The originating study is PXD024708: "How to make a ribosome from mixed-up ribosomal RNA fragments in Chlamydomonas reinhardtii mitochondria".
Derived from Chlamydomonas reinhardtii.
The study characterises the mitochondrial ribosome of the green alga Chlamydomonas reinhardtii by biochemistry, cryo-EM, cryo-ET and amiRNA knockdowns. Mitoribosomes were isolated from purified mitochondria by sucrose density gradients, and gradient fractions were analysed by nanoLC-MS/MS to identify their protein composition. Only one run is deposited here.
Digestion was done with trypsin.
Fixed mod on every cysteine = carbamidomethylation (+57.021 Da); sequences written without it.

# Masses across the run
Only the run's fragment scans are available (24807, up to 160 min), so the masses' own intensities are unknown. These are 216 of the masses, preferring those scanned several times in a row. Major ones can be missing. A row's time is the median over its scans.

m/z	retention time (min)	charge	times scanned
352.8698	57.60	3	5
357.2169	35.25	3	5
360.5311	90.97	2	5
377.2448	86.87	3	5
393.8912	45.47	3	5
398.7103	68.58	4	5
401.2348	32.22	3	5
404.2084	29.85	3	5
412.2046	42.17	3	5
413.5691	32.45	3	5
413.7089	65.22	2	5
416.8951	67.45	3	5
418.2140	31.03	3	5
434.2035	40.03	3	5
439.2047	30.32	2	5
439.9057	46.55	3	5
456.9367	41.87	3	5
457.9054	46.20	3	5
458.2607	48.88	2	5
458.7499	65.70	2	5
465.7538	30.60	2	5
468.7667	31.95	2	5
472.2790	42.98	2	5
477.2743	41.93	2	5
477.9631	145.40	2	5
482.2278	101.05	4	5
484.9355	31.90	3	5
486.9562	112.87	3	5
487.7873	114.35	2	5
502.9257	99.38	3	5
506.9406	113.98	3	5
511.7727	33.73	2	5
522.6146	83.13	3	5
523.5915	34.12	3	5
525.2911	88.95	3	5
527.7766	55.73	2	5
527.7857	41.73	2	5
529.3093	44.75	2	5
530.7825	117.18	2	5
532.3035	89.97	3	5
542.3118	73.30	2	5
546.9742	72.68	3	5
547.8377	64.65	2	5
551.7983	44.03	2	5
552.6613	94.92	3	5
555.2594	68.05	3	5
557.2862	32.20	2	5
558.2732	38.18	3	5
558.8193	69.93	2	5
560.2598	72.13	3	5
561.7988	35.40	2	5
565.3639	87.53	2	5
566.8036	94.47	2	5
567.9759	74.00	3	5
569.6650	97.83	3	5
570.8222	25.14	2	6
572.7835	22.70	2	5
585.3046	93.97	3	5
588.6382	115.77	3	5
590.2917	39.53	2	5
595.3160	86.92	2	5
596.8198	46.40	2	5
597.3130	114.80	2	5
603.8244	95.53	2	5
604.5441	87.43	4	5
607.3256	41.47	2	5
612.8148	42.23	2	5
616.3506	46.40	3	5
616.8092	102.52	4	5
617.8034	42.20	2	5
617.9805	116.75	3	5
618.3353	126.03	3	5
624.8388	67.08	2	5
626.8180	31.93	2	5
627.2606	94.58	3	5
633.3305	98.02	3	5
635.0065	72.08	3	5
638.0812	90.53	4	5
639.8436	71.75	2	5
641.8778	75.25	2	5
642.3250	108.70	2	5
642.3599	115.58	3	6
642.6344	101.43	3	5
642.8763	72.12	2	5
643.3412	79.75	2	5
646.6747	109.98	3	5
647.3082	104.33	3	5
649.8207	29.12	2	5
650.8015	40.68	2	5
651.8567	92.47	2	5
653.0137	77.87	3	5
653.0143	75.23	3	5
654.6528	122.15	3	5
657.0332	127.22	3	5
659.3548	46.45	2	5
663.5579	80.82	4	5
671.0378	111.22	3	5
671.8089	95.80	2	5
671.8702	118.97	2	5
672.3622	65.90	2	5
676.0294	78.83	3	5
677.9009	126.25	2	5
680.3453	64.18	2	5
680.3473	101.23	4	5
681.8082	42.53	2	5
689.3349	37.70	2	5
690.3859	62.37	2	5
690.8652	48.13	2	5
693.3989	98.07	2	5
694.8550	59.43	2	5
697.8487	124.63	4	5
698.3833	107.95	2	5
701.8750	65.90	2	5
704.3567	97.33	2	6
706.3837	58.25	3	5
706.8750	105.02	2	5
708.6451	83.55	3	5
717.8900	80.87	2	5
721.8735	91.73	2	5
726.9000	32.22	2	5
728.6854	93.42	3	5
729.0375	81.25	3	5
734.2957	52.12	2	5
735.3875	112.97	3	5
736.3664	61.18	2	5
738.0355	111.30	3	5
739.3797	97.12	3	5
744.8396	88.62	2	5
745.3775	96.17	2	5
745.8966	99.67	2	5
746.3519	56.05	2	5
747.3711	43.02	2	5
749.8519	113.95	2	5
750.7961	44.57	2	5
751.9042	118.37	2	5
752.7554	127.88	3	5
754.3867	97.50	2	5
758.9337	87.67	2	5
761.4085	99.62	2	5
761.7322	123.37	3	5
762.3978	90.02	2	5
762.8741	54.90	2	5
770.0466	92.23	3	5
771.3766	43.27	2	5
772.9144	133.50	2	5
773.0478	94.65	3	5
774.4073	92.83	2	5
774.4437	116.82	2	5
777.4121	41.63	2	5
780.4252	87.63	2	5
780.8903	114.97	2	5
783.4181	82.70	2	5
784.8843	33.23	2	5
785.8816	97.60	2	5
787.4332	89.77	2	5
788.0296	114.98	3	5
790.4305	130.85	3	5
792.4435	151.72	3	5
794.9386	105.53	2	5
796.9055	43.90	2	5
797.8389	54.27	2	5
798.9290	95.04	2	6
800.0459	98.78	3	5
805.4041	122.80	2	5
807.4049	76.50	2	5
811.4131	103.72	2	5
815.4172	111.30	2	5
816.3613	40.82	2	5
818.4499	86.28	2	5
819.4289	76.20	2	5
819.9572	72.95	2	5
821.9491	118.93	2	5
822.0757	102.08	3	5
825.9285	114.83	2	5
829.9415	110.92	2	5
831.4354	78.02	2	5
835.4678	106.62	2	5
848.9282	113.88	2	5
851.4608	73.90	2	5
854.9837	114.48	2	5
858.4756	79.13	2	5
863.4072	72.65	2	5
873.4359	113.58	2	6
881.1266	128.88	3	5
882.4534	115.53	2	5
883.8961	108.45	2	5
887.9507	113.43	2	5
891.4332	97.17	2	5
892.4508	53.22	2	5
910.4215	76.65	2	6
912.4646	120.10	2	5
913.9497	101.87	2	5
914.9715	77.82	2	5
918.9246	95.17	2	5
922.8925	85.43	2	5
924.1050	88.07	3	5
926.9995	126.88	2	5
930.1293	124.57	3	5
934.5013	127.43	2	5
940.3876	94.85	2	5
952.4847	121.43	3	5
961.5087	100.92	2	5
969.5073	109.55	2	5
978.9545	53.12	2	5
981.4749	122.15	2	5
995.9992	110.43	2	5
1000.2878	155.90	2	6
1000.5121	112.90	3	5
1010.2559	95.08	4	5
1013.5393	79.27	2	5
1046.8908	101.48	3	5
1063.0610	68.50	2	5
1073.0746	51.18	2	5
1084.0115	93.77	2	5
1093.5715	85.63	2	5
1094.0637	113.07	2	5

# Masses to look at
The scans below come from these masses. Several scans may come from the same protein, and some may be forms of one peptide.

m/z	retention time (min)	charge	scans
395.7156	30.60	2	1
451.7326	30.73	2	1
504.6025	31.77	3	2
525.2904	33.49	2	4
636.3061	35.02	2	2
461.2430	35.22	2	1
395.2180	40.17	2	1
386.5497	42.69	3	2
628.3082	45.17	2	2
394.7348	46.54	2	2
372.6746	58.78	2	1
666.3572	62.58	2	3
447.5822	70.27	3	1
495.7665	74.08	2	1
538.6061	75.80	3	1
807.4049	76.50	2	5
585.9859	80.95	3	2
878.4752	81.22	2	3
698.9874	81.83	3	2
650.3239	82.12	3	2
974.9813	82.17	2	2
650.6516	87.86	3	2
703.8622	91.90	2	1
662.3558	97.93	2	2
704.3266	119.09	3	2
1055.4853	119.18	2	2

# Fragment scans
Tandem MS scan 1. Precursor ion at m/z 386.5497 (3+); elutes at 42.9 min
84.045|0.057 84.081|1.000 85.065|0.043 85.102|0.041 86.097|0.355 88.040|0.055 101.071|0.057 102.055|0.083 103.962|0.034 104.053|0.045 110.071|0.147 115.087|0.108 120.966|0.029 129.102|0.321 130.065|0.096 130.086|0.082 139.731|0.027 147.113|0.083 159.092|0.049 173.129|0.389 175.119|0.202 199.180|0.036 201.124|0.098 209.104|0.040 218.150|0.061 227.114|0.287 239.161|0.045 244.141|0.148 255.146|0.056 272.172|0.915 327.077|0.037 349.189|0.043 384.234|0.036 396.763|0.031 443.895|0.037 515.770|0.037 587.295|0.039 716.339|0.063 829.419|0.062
Top hit: KSILETHMAK
Estimated confidence: 0.99
From: AAA+ ATPase domain-containing protein (CHLRE_13g568400v5, A0A2K3CZG9)
Fragment matches: 84.045 -> imm(E-H2O); 84.081 -> imm(K-NH3); 86.097 -> imm(L/I); 102.055 -> imm(E); 104.053 -> imm(M); 110.071 -> imm(H); 129.102 -> y(1)-H2O; 130.086 -> y(1)-NH3; 147.113 -> y(1); 201.124 -> y(2)-NH3; 218.150 -> y(2); 349.189 -> y(3); 587.295 -> y(5); 716.339 -> y(6); 829.419 -> y(7)

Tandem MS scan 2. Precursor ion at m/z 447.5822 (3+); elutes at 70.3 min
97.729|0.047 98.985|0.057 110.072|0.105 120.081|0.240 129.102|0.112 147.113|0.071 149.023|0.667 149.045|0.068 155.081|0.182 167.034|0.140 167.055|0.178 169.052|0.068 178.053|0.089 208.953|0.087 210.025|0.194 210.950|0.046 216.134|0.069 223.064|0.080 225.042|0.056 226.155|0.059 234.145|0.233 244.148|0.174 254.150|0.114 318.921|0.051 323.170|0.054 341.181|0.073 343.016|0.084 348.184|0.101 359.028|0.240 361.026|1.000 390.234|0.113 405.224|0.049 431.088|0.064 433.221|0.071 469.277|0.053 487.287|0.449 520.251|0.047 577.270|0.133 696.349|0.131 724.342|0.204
Top hit: QLAHSGFLPGVSK
Estimated confidence: 0.90
From: Uncharacterized protein (CHLRE_17g726300v5, A8J6P9)
Fragment matches: 110.072 -> imm(H); 120.081 -> imm(F); 129.102 -> y(1)-H2O; 147.113 -> y(1); 216.134 -> y(2)-H2O; 234.145 -> y(2); 244.148 -> y(5)^2; 254.150 -> int(PGV); 341.181 -> int(PGVS); 390.234 -> y(4); 433.221 -> b(4)-NH3; 469.277 -> y(5)-H2O; 487.287 -> y(5); 520.251 -> b(5)-NH3; 577.270 -> b(6)-NH3; 724.342 -> b(7)-NH3

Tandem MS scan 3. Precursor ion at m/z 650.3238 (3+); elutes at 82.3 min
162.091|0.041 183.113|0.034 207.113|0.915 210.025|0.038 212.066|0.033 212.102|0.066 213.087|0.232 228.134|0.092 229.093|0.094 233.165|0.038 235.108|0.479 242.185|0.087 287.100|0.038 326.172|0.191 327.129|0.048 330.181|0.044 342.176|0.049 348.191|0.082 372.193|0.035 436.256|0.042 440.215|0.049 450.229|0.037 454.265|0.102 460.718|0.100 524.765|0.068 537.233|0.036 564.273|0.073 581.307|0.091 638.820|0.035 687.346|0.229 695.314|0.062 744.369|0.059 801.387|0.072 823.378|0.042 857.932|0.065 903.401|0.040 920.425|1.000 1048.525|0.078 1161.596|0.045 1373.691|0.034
Top hit: SFLNNPDLKPQMNSSTR
Estimated confidence: 0.99
From: AAA+ ATPase domain-containing protein (CHLRE_13g568400v5, A0A2K3CZG9)
Fragment matches: 207.113 -> a(2); 212.102 -> int(NP); 213.087 -> int(PD); 228.134 -> int(LN); 229.093 -> int(NN); 235.108 -> b(2); 242.185 -> int(LK); 326.172 -> int(PDL); 327.129 -> int(NPD); 330.181 -> b(3)-H2O; 342.176 -> int(LNN); 348.191 -> b(3); 440.215 -> int(NPDL); 450.229 -> y(4); 454.265 -> int(PDLK); 460.718 -> y(8)^2; 524.765 -> y(9)^2; 564.273 -> y(5); 581.307 -> y(10)^2; 638.820 -> y(11)^2; 687.346 -> y(12)^2; 695.314 -> y(6); 744.369 -> y(13)^2; 801.387 -> y(14)^2; 823.378 -> y(7); 857.932 -> y(15)^2; 903.401 -> y(8)-NH3; 920.425 -> y(8); 1048.525 -> y(9); 1161.596 -> y(10); 1373.691 -> y(12)

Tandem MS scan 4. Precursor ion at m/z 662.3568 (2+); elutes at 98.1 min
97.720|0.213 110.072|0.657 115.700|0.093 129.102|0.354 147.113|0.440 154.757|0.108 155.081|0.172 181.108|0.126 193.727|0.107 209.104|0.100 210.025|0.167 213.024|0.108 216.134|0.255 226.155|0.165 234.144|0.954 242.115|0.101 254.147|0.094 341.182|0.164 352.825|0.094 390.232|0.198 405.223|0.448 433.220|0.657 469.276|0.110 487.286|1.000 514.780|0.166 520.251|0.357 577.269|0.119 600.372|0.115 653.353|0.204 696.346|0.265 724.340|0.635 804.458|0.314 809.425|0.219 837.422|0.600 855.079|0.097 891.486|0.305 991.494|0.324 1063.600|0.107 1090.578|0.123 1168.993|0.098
Relative to scan 2, this peptide measures about 17.03 Da lighter. Recurring here: that scan's y(1), y(2), y(4) and y(5).
Top hit: (-17.03)-QLAHSGFLPGVSK
Estimated confidence: 0.99
From: Uncharacterized protein (CHLRE_17g726300v5, A8J6P9)
Fragment matches: 110.072 -> imm(H); 129.102 -> y(1)-H2O; 147.113 -> y(1); 155.081 -> int(PG); 181.108 -> int(AH-CO); 209.104 -> int(AH); 216.134 -> y(2)-H2O; 234.144 -> y(2); 254.147 -> int(PGV); 341.182 -> int(PGVS); 390.232 -> y(4); 405.223 -> a(4); 433.220 -> b(4); 469.276 -> y(5)-H2O; 487.286 -> y(5); 514.780 -> y(10)^2; 520.251 -> b(5); 577.269 -> b(6); 600.372 -> y(6); 653.353 -> precursor-H2O^2; 696.346 -> a(7); 724.340 -> b(7); 804.458 -> y(8); 809.425 -> a(8); 837.422 -> b(8); 891.486 -> y(9); 991.494 -> b(10); 1090.578 -> b(11)

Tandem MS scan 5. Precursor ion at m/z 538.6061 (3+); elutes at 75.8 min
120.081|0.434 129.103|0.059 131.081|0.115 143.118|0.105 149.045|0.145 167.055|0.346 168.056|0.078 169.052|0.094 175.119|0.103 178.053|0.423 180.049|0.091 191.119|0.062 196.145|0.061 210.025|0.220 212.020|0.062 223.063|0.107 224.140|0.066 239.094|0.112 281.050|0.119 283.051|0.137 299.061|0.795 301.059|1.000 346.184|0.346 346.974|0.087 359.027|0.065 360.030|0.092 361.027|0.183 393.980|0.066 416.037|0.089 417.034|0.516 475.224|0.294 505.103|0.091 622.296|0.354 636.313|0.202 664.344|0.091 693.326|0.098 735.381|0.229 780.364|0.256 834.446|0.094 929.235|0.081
Top hit: LGQHEAVVSAFEGNR
Estimated confidence: 0.99
From: AAA+ ATPase domain-containing protein (CHLRE_13g568400v5, A0A2K3CZG9)
Fragment matches: 120.081 -> imm(F); 143.118 -> a(2); 175.119 -> y(1); 346.184 -> y(3); 475.224 -> y(4); 622.296 -> y(5); 636.313 -> b(6); 693.326 -> y(6); 735.381 -> b(7); 780.364 -> y(7); 834.446 -> b(8)

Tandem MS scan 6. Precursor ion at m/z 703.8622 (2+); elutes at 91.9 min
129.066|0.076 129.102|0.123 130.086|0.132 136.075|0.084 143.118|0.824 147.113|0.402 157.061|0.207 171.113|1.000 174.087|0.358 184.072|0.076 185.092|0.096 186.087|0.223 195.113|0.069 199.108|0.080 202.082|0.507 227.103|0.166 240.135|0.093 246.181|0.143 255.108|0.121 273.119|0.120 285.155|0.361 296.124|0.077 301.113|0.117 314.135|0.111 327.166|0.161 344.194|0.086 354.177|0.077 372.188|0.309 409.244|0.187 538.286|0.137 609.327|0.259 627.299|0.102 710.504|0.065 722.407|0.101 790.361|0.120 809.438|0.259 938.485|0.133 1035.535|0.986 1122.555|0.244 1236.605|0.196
Top hit: VANSPESLAEYVK
Estimated confidence: 0.99
From: AAA+ ATPase domain-containing protein (CHLRE_13g568400v5, A0A2K3CZG9)
Fragment matches: 129.102 -> y(1)-H2O; 130.086 -> y(1)-NH3; 136.075 -> imm(Y); 143.118 -> a(2); 147.113 -> y(1); 171.113 -> b(2); 174.087 -> int(NS-CO); 184.072 -> int(NS-H2O); 185.092 -> int(SP); 186.087 -> int(AN); 199.108 -> int(PE-CO); 202.082 -> int(NS); 227.103 -> int(PE); 246.181 -> y(2); 255.108 -> int(ANS-H2O); 273.119 -> int(ANS); 285.155 -> b(3); 296.124 -> int(SPE-H2O); 314.135 -> int(SPE); 344.194 -> a(4); 354.177 -> b(4)-H2O; 372.188 -> b(4); 409.244 -> y(3); 538.286 -> y(4); 609.327 -> y(5); 627.299 -> int(PESLAE); 722.407 -> y(6); 809.438 -> y(7); 938.485 -> y(8); 1035.535 -> y(9); 1236.605 -> y(11)

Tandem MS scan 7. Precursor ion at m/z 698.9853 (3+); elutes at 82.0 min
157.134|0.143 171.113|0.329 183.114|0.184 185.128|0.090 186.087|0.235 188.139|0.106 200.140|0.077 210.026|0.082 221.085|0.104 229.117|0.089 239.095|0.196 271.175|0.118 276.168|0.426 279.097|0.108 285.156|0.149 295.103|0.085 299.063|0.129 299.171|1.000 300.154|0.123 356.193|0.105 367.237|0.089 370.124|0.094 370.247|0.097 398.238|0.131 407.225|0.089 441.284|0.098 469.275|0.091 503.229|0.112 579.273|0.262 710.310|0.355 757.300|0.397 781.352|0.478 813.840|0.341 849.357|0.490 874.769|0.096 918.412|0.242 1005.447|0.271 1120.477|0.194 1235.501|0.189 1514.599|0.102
Top hit: LGQVALDYDDSHAMSSETR
Estimated confidence: 0.99
From: AAA+ ATPase domain-containing protein (CHLRE_13g568400v5, A0A2K3CZG9)
Fragment matches: 157.134 -> int(AL-CO); 171.113 -> b(2); 185.128 -> int(AL); 186.087 -> int(GQ); 229.117 -> int(LD); 271.175 -> a(3); 276.168 -> y(2); 279.097 -> int(DY); 285.156 -> int(GQV); 299.171 -> b(3); 300.154 -> int(ALD); 356.193 -> int(GQVA); 370.247 -> a(4); 398.238 -> b(4); 441.284 -> a(5); 469.275 -> b(5); 503.229 -> y(9)^2; 579.273 -> y(5); 710.310 -> y(6); 757.300 -> y(13)^2; 781.352 -> y(7); 813.840 -> y(14)^2; 849.357 -> y(15)^2; 918.412 -> y(8); 1005.447 -> y(9); 1120.477 -> y(10); 1235.501 -> y(11)

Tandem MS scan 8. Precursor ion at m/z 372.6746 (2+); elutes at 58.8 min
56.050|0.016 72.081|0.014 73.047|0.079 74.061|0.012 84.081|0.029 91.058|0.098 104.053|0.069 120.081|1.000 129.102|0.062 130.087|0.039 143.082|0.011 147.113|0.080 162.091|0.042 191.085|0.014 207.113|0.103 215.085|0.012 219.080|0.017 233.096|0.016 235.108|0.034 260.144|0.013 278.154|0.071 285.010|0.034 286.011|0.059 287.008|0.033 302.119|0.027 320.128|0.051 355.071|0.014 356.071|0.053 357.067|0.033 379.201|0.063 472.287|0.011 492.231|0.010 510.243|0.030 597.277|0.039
Top hit: no confident match

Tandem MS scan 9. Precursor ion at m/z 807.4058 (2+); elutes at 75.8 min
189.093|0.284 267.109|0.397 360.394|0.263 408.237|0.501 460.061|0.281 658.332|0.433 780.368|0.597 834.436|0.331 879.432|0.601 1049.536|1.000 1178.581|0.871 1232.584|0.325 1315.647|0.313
Top hit: LGQHEAVVSAFEGNR
Estimated confidence: 0.90
From: AAA+ ATPase domain-containing protein (CHLRE_13g568400v5, A0A2K3CZG9)
Fragment matches: 267.109 -> int(HE); 658.332 -> y(12)^2; 780.368 -> y(7); 834.436 -> b(8); 879.432 -> y(8); 1049.536 -> y(10); 1178.581 -> y(11); 1315.647 -> y(12)

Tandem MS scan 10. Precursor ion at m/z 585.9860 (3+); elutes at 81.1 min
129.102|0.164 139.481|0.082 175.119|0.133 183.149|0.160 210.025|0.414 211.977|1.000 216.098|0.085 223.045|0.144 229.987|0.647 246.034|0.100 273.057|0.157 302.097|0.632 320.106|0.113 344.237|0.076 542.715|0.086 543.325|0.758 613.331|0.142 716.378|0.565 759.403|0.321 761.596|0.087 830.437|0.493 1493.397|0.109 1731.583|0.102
Top hit: KMIGATNPLASEPGTIR
Estimated confidence: 0.90
From: Nucleoside diphosphate kinase (CHLRE_16g650550v5, A8J9H8)
Fragment matches: 175.119 -> y(1); 543.325 -> y(5); 716.378 -> b(7); 759.403 -> y(7); 830.437 -> y(8)

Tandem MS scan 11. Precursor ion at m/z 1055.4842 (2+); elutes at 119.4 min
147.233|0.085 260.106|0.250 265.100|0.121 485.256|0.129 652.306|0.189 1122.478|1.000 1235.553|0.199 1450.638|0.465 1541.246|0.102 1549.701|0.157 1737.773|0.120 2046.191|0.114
Top hit: GMALGMVSQLPEEDATSMSR
Estimated confidence: 0.90
From: AAA+ ATPase domain-containing protein (CHLRE_13g568400v5, A0A2K3CZG9)
Fragment matches: 260.106 -> b(3); 652.306 -> y(6); 1122.478 -> y(10); 1235.553 -> y(11); 1450.638 -> y(13); 1549.701 -> y(14); 1737.773 -> y(16)

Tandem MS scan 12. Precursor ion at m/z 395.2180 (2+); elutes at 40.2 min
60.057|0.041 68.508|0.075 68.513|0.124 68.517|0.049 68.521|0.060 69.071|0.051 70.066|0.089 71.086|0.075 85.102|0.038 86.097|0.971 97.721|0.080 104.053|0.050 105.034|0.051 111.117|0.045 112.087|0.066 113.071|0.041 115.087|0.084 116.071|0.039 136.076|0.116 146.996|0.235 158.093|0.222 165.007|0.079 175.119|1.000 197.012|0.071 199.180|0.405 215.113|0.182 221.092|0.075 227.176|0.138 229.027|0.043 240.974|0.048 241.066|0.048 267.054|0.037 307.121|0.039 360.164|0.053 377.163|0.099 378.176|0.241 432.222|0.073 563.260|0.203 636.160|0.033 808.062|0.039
Top hit: IIMGAER
Estimated confidence: 0.75
From: AAA+ ATPase domain-containing protein (CHLRE_13g568400v5, A0A2K3CZG9), if the peptide is right
Fragment matches: 86.097 -> imm(L/I); 104.053 -> imm(M); 112.087 -> imm(R-NH3); 158.093 -> y(1)-NH3; 175.119 -> y(1); 199.180 -> a(2); 227.176 -> b(2); 432.222 -> y(4); 563.260 -> y(5)

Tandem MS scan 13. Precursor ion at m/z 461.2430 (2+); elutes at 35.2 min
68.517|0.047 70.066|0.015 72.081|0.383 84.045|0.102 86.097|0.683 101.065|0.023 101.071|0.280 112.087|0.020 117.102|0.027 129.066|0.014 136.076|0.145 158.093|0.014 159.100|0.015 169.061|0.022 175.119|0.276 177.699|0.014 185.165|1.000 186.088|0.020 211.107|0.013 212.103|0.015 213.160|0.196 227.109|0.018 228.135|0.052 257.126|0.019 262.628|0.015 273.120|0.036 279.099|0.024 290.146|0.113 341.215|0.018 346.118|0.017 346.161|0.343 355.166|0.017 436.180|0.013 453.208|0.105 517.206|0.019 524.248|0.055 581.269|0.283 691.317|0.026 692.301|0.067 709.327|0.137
Top hit: LVQGAYDR
Estimated confidence: 0.99
From: AAA+ ATPase domain-containing protein (CHLRE_13g568400v5, A0A2K3CZG9)
Fragment matches: 72.081 -> imm(V); 84.045 -> imm(Q-NH3); 86.097 -> imm(L/I); 101.071 -> imm(Q); 112.087 -> imm(R-NH3); 129.066 -> int(GA); 136.076 -> imm(Y); 158.093 -> y(1)-NH3; 175.119 -> y(1); 185.165 -> a(2); 186.088 -> int(QG); 213.160 -> b(2); 228.135 -> int(VQ); 257.126 -> int(QGA); 262.628 -> y(4)^2; 273.120 -> y(2)-NH3; 279.099 -> int(YD); 290.146 -> y(2); 341.215 -> b(3); 346.161 -> y(6)-H2O^2; 355.166 -> y(6)^2; 436.180 -> y(3)-NH3; 453.208 -> y(3); 524.248 -> y(4); 581.269 -> y(5); 691.317 -> y(6)-H2O; 692.301 -> y(6)-NH3; 709.327 -> y(6)

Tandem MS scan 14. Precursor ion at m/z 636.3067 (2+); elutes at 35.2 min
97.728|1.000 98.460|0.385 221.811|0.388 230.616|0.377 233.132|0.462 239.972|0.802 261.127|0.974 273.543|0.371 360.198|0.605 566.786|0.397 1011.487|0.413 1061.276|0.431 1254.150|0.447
Top hit: M(+15.99)LVEQHEVDR
Estimated confidence: 0.60
From: Uncharacterized protein (CHLRE_17g726300v5, A8J6P9), if the peptide is right
Fragment matches: 233.132 -> a(2); 261.127 -> b(2); 360.198 -> b(3); 1011.487 -> y(8)

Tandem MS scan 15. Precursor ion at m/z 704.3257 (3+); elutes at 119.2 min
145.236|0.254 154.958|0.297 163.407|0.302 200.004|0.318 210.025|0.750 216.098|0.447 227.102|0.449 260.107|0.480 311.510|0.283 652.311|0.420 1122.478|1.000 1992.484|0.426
Top hit: GMALGMVSQLPEEDATSMSR via the M+1 peak
Estimated confidence: 0.60
From: AAA+ ATPase domain-containing protein (CHLRE_13g568400v5, A0A2K3CZG9), if the peptide is right
Fragment matches: 260.107 -> b(3); 652.311 -> y(6); 1122.478 -> y(10)

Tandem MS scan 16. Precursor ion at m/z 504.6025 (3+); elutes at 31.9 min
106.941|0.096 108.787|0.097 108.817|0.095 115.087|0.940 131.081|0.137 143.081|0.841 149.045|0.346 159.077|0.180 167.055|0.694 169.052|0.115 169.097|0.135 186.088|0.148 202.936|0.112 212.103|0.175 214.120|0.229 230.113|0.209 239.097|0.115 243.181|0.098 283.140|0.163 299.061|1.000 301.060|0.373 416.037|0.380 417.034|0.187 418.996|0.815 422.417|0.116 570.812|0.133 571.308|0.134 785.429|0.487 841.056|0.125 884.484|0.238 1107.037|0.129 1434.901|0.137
Top hit: AAASAAGQVGGKRPEAA
Estimated confidence: 0.90
From: AAA+ ATPase domain-containing protein (CHLRE_13g568400v5, A0A2K3CZG9)
Fragment matches: 115.087 -> a(2); 143.081 -> b(2); 212.103 -> int(AAS-H2O); 214.120 -> b(3); 230.113 -> int(AAS); 283.140 -> b(4)-H2O; 570.812 -> y(12)^2; 571.308 -> y(12)^2 M+1; 785.429 -> y(8)

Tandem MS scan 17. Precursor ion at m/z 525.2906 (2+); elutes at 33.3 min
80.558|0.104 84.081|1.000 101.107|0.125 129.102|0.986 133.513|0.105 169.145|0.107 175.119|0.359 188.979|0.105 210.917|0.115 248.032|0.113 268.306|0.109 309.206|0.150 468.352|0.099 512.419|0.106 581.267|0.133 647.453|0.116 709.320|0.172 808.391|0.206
Compared with scan 13, the neutral mass is about 128.10 Da heavier. Recurring here: that scan's y(1), y(5) and y(6).
Top hit: KLVQGAYDR
Estimated confidence: 0.98
From: AAA+ ATPase domain-containing protein (CHLRE_13g568400v5, A0A2K3CZG9)
Fragment matches: 84.081 -> imm(K-NH3); 101.107 -> a(1); 175.119 -> y(1); 581.267 -> y(5); 709.320 -> y(6); 808.391 -> y(7)

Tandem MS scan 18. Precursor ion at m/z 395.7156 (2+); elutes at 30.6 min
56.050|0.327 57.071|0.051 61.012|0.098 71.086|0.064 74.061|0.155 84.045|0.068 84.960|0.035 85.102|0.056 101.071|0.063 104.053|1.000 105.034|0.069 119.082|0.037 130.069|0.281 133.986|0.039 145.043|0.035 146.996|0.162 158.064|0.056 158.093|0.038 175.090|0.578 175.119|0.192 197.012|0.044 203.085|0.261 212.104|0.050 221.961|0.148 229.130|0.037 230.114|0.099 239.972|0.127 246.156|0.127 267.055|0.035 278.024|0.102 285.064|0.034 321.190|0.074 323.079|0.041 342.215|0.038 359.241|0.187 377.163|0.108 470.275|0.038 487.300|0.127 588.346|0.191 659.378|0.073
Top hit: MATQLAR
Estimated confidence: 0.99
From: AAA+ ATPase domain-containing protein (CHLRE_13g568400v5, A0A2K3CZG9)
Fragment matches: 74.061 -> imm(T); 84.045 -> imm(Q-NH3); 101.071 -> imm(Q); 104.053 -> imm(M); 158.093 -> y(1)-NH3; 175.090 -> a(2); 175.119 -> y(1); 203.085 -> b(2); 212.104 -> int(TQ-H2O); 229.130 -> y(2)-NH3; 230.114 -> int(TQ); 246.156 -> y(2); 321.190 -> y(6)-H2O^2; 342.215 -> y(3)-NH3; 359.241 -> y(3); 470.275 -> y(4)-NH3; 487.300 -> y(4); 588.346 -> y(5); 659.378 -> y(6)

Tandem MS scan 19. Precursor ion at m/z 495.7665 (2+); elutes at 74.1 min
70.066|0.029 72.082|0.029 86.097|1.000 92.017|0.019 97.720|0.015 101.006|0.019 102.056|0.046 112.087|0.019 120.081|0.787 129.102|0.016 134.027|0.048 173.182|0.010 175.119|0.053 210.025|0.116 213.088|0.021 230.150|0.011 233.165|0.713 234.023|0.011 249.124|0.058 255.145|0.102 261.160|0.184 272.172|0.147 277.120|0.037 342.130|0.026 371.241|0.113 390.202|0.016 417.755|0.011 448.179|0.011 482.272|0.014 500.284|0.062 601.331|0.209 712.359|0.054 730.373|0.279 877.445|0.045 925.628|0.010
Top hit: LFETEVPR
Estimated confidence: 0.99
From: Uncharacterized protein (CHLRE_17g726300v5, A8J6P9)
Fragment matches: 70.066 -> imm(P); 72.082 -> imm(V); 86.097 -> imm(L/I); 102.056 -> imm(E); 112.087 -> imm(R-NH3); 120.081 -> imm(F); 175.119 -> y(1); 233.165 -> a(2); 249.124 -> int(FE-CO); 255.145 -> y(2)-NH3; 261.160 -> b(2); 272.172 -> y(2); 277.120 -> int(FE); 371.241 -> y(3); 390.202 -> b(3); 482.272 -> y(4)-H2O; 500.284 -> y(4); 601.331 -> y(5); 712.359 -> y(6)-H2O; 730.373 -> y(6); 877.445 -> y(7)

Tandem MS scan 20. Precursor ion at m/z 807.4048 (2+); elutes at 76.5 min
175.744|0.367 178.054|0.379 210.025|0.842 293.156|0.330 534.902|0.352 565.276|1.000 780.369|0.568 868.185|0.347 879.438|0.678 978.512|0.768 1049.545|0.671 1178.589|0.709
Same precursor as scan 9. Recurring here: that scan's y(7), y(8), y(10) and y(11).
Top hit: LGQHEAVVSAFEGNR
Estimated confidence: 0.90
From: AAA+ ATPase domain-containing protein (CHLRE_13g568400v5, A0A2K3CZG9)
Fragment matches: 565.276 -> b(5); 780.369 -> y(7); 879.438 -> y(8); 978.512 -> y(9); 1049.545 -> y(10); 1178.589 -> y(11)

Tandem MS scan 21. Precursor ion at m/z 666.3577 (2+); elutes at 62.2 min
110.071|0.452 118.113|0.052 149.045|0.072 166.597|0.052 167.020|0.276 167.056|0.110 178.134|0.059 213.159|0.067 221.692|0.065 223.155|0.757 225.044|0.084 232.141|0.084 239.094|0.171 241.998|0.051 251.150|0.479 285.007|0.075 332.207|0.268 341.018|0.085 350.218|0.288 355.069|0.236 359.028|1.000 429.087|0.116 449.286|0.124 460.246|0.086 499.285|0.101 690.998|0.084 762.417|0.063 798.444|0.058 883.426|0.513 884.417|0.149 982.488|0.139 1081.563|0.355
Top hit: HIVVPNPDVEGR
Estimated confidence: 0.90
From: AAA+ ATPase domain-containing protein (CHLRE_13g568400v5, A0A2K3CZG9)
Fragment matches: 110.071 -> imm(H); 213.159 -> int(IV); 223.155 -> a(2); 232.141 -> y(2); 251.150 -> b(2); 332.207 -> b(3)-H2O; 350.218 -> b(3); 449.286 -> b(4); 460.246 -> y(4); 883.426 -> y(8); 982.488 -> y(9); 1081.563 -> y(10)

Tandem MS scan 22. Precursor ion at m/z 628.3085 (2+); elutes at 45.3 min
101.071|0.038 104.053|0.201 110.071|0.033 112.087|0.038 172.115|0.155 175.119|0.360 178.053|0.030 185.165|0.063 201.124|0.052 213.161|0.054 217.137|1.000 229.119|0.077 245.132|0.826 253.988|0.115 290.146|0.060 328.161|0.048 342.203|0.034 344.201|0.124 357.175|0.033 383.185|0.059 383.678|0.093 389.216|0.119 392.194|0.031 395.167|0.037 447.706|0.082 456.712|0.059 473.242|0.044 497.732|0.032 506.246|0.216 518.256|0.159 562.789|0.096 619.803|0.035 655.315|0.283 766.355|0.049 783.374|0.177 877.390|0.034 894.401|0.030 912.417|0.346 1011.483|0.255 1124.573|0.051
Top hit: MLVEQHEVDR
Estimated confidence: 0.99
From: Uncharacterized protein (CHLRE_17g726300v5, A8J6P9)
Fragment matches: 101.071 -> imm(Q); 104.053 -> imm(M); 110.071 -> imm(H); 112.087 -> imm(R-NH3); 175.119 -> y(1); 185.165 -> int(LV-CO); 201.124 -> int(VE-CO); 213.161 -> int(LV); 217.137 -> a(2); 229.119 -> int(VE); 245.132 -> b(2); 290.146 -> y(2); 328.161 -> y(5)^2; 342.203 -> int(LVE); 344.201 -> b(3); 357.175 -> int(VEQ); 383.185 -> y(6)-H2O^2; 383.678 -> y(6)-NH3^2; 389.216 -> y(3); 392.194 -> y(6)^2; 395.167 -> int(EQH); 447.706 -> y(7)-H2O^2; 456.712 -> y(7)^2; 473.242 -> b(4); 497.732 -> y(8)-NH3^2; 506.246 -> y(8)^2; 518.256 -> y(4); 562.789 -> y(9)^2; 655.315 -> y(5); 766.355 -> y(6)-NH3; 783.374 -> y(6); 894.401 -> y(7)-H2O; 912.417 -> y(7); 1011.483 -> y(8); 1124.573 -> y(9)

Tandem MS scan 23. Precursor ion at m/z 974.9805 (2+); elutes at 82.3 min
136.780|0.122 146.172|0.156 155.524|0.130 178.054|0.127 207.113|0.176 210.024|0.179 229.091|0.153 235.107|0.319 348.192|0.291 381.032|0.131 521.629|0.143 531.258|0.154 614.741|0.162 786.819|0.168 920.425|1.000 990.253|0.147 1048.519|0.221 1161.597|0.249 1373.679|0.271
The same neutral mass as scan 3, in a different charge state and at about the same time. Recurring here: scan 3's b(2), b(3), y(8), y(9), y(10) and y(12).
Top hit: SFLNNPDLKPQMNSSTR
Estimated confidence: 0.90
From: AAA+ ATPase domain-containing protein (CHLRE_13g568400v5, A0A2K3CZG9)
Fragment matches: 207.113 -> a(2); 229.091 -> int(NN); 235.107 -> b(2); 348.192 -> b(3); 920.425 -> y(8); 1048.519 -> y(9); 1161.597 -> y(10); 1373.679 -> y(12)

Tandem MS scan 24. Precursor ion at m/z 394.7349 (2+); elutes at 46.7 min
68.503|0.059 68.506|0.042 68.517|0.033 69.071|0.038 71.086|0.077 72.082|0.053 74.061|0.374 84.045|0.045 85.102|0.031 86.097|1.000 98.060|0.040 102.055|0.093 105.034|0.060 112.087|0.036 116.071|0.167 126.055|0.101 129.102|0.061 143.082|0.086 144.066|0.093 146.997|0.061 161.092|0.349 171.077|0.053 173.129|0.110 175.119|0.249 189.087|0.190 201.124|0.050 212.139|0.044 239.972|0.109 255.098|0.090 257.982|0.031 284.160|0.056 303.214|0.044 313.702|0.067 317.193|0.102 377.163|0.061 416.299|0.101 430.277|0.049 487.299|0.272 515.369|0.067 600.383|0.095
Top hit: TSLGLAAR
Estimated confidence: 0.99
From: AAA+ ATPase domain-containing protein (CHLRE_13g568400v5, A0A2K3CZG9)
Fragment matches: 74.061 -> a(1); 86.097 -> imm(L/I); 112.087 -> imm(R-NH3); 143.082 -> int(AA); 161.092 -> a(2); 171.077 -> b(2)-H2O; 173.129 -> int(SL-CO); 175.119 -> y(1); 189.087 -> b(2); 201.124 -> int(SL); 284.160 -> b(3)-H2O; 317.193 -> y(3); 430.277 -> y(4); 487.299 -> y(5); 600.383 -> y(6)

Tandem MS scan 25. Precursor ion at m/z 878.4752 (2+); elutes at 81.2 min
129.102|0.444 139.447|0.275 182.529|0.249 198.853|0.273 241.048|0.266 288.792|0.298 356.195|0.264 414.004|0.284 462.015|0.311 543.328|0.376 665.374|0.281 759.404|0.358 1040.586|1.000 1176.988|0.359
Top hit: KMIGATNPLASEPGTIR
Estimated confidence: 0.60
From: Nucleoside diphosphate kinase (CHLRE_16g650550v5, A8J9H8), if the peptide is right
Fragment matches: 356.195 -> b(3)-NH3; 543.328 -> y(5); 759.404 -> y(7); 1040.586 -> y(10)

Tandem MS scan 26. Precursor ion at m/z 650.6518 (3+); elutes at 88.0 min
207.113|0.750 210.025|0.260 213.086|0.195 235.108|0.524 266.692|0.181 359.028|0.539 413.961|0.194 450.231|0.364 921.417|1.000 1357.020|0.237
Top hit: SFLNNPDLKPQMN(+0.98)SSTR
Estimated confidence: 0.45
From: AAA+ ATPase domain-containing protein (CHLRE_13g568400v5, A0A2K3CZG9), if the peptide is right
Fragment matches: 207.113 -> a(2); 213.086 -> int(PD); 235.108 -> b(2); 450.231 -> y(4); 921.417 -> y(8)

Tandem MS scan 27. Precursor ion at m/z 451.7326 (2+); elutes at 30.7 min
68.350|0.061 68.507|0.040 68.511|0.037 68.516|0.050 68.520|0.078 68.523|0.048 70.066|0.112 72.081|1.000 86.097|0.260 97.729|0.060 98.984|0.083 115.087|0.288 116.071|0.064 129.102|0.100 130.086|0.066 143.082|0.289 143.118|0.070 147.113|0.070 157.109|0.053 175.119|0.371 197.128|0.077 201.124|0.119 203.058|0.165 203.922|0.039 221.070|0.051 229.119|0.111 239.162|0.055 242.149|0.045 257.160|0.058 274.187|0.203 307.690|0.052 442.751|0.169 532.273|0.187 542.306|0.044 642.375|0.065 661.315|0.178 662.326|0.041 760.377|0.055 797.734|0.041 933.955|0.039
Top hit: AAVEEEVR
Estimated confidence: 0.99
From: AAA+ ATPase domain-containing protein (CHLRE_13g568400v5, A0A2K3CZG9)
Fragment matches: 72.081 -> imm(V); 115.087 -> a(2); 143.082 -> b(2); 157.109 -> y(1)-H2O; 175.119 -> y(1); 201.124 -> int(VE-CO); 229.119 -> int(VE); 242.149 -> b(3); 257.160 -> y(2)-NH3; 274.187 -> y(2); 532.273 -> y(4); 661.315 -> y(5); 760.377 -> y(6)

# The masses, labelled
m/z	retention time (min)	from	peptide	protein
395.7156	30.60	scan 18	MATQLAR	AAA+ ATPase domain-containing protein (A0A2K3CZG9)
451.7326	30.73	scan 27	AAVEEEVR	AAA+ ATPase domain-containing protein (A0A2K3CZG9)
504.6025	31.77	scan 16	AAASAAGQVGGKRPEAA	AAA+ ATPase domain-containing protein (A0A2K3CZG9)
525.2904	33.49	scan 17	KLVQGAYDR	AAA+ ATPase domain-containing protein (A0A2K3CZG9)
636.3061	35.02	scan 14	M(+15.99)LVEQHEVDR (uncertain)	Uncharacterized protein (A8J6P9), if the peptide is right
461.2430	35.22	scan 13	LVQGAYDR	AAA+ ATPase domain-containing protein (A0A2K3CZG9)
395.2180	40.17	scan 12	IIMGAER (uncertain)	AAA+ ATPase domain-containing protein (A0A2K3CZG9), if the peptide is right
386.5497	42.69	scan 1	KSILETHMAK	AAA+ ATPase domain-containing protein (A0A2K3CZG9)
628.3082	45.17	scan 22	MLVEQHEVDR	Uncharacterized protein (A8J6P9)
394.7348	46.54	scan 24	TSLGLAAR	AAA+ ATPase domain-containing protein (A0A2K3CZG9)
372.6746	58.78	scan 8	unassigned	-
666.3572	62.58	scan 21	HIVVPNPDVEGR	AAA+ ATPase domain-containing protein (A0A2K3CZG9)
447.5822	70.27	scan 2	QLAHSGFLPGVSK	Uncharacterized protein (A8J6P9)
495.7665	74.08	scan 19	LFETEVPR	Uncharacterized protein (A8J6P9)
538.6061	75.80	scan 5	LGQHEAVVSAFEGNR	AAA+ ATPase domain-containing protein (A0A2K3CZG9)
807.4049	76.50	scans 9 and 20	LGQHEAVVSAFEGNR	AAA+ ATPase domain-containing protein (A0A2K3CZG9)
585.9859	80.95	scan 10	KMIGATNPLASEPGTIR	Nucleoside diphosphate kinase (A8J9H8)
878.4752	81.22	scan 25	KMIGATNPLASEPGTIR (uncertain)	Nucleoside diphosphate kinase (A8J9H8), if the peptide is right
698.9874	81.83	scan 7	LGQVALDYDDSHAMSSETR	AAA+ ATPase domain-containing protein (A0A2K3CZG9)
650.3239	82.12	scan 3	SFLNNPDLKPQMNSSTR	AAA+ ATPase domain-containing protein (A0A2K3CZG9)
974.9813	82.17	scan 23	SFLNNPDLKPQMNSSTR	AAA+ ATPase domain-containing protein (A0A2K3CZG9)
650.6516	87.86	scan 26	SFLNNPDLKPQMN(+0.98)SSTR (only a guess)	AAA+ ATPase domain-containing protein (A0A2K3CZG9), if the peptide is right
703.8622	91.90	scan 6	VANSPESLAEYVK	AAA+ ATPase domain-containing protein (A0A2K3CZG9)
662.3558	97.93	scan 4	(-17.03)-QLAHSGFLPGVSK	Uncharacterized protein (A8J6P9)
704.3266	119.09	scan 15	GMALGMVSQLPEEDATSMSR via the M+1 peak (uncertain)	AAA+ ATPase domain-containing protein (A0A2K3CZG9), if the peptide is right
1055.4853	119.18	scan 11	GMALGMVSQLPEEDATSMSR	AAA+ ATPase domain-containing protein (A0A2K3CZG9)

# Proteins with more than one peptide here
- Scans 1, 3, 5, 6, 7, 9, 11, 13, 16, 17, 18, 20, 21, 23, 24 and 27: 13 peptides of AAA+ ATPase domain-containing protein (CHLRE_13g568400v5, A0A2K3CZG9). These scans cover residues 49-76, 235-251, 414-435, 538-557, 593-599, 611-646 and 678-702 of its 702 residues. Scans 12, 15 and 26 may belong here too.
- Scans 2, 4, 19 and 22: 3 peptides of Uncharacterized protein (CHLRE_17g726300v5, A8J6P9). These scans cover residues 25-34, 57-64 and 97-109 of its 112 residues. Scan 14 may belong here too.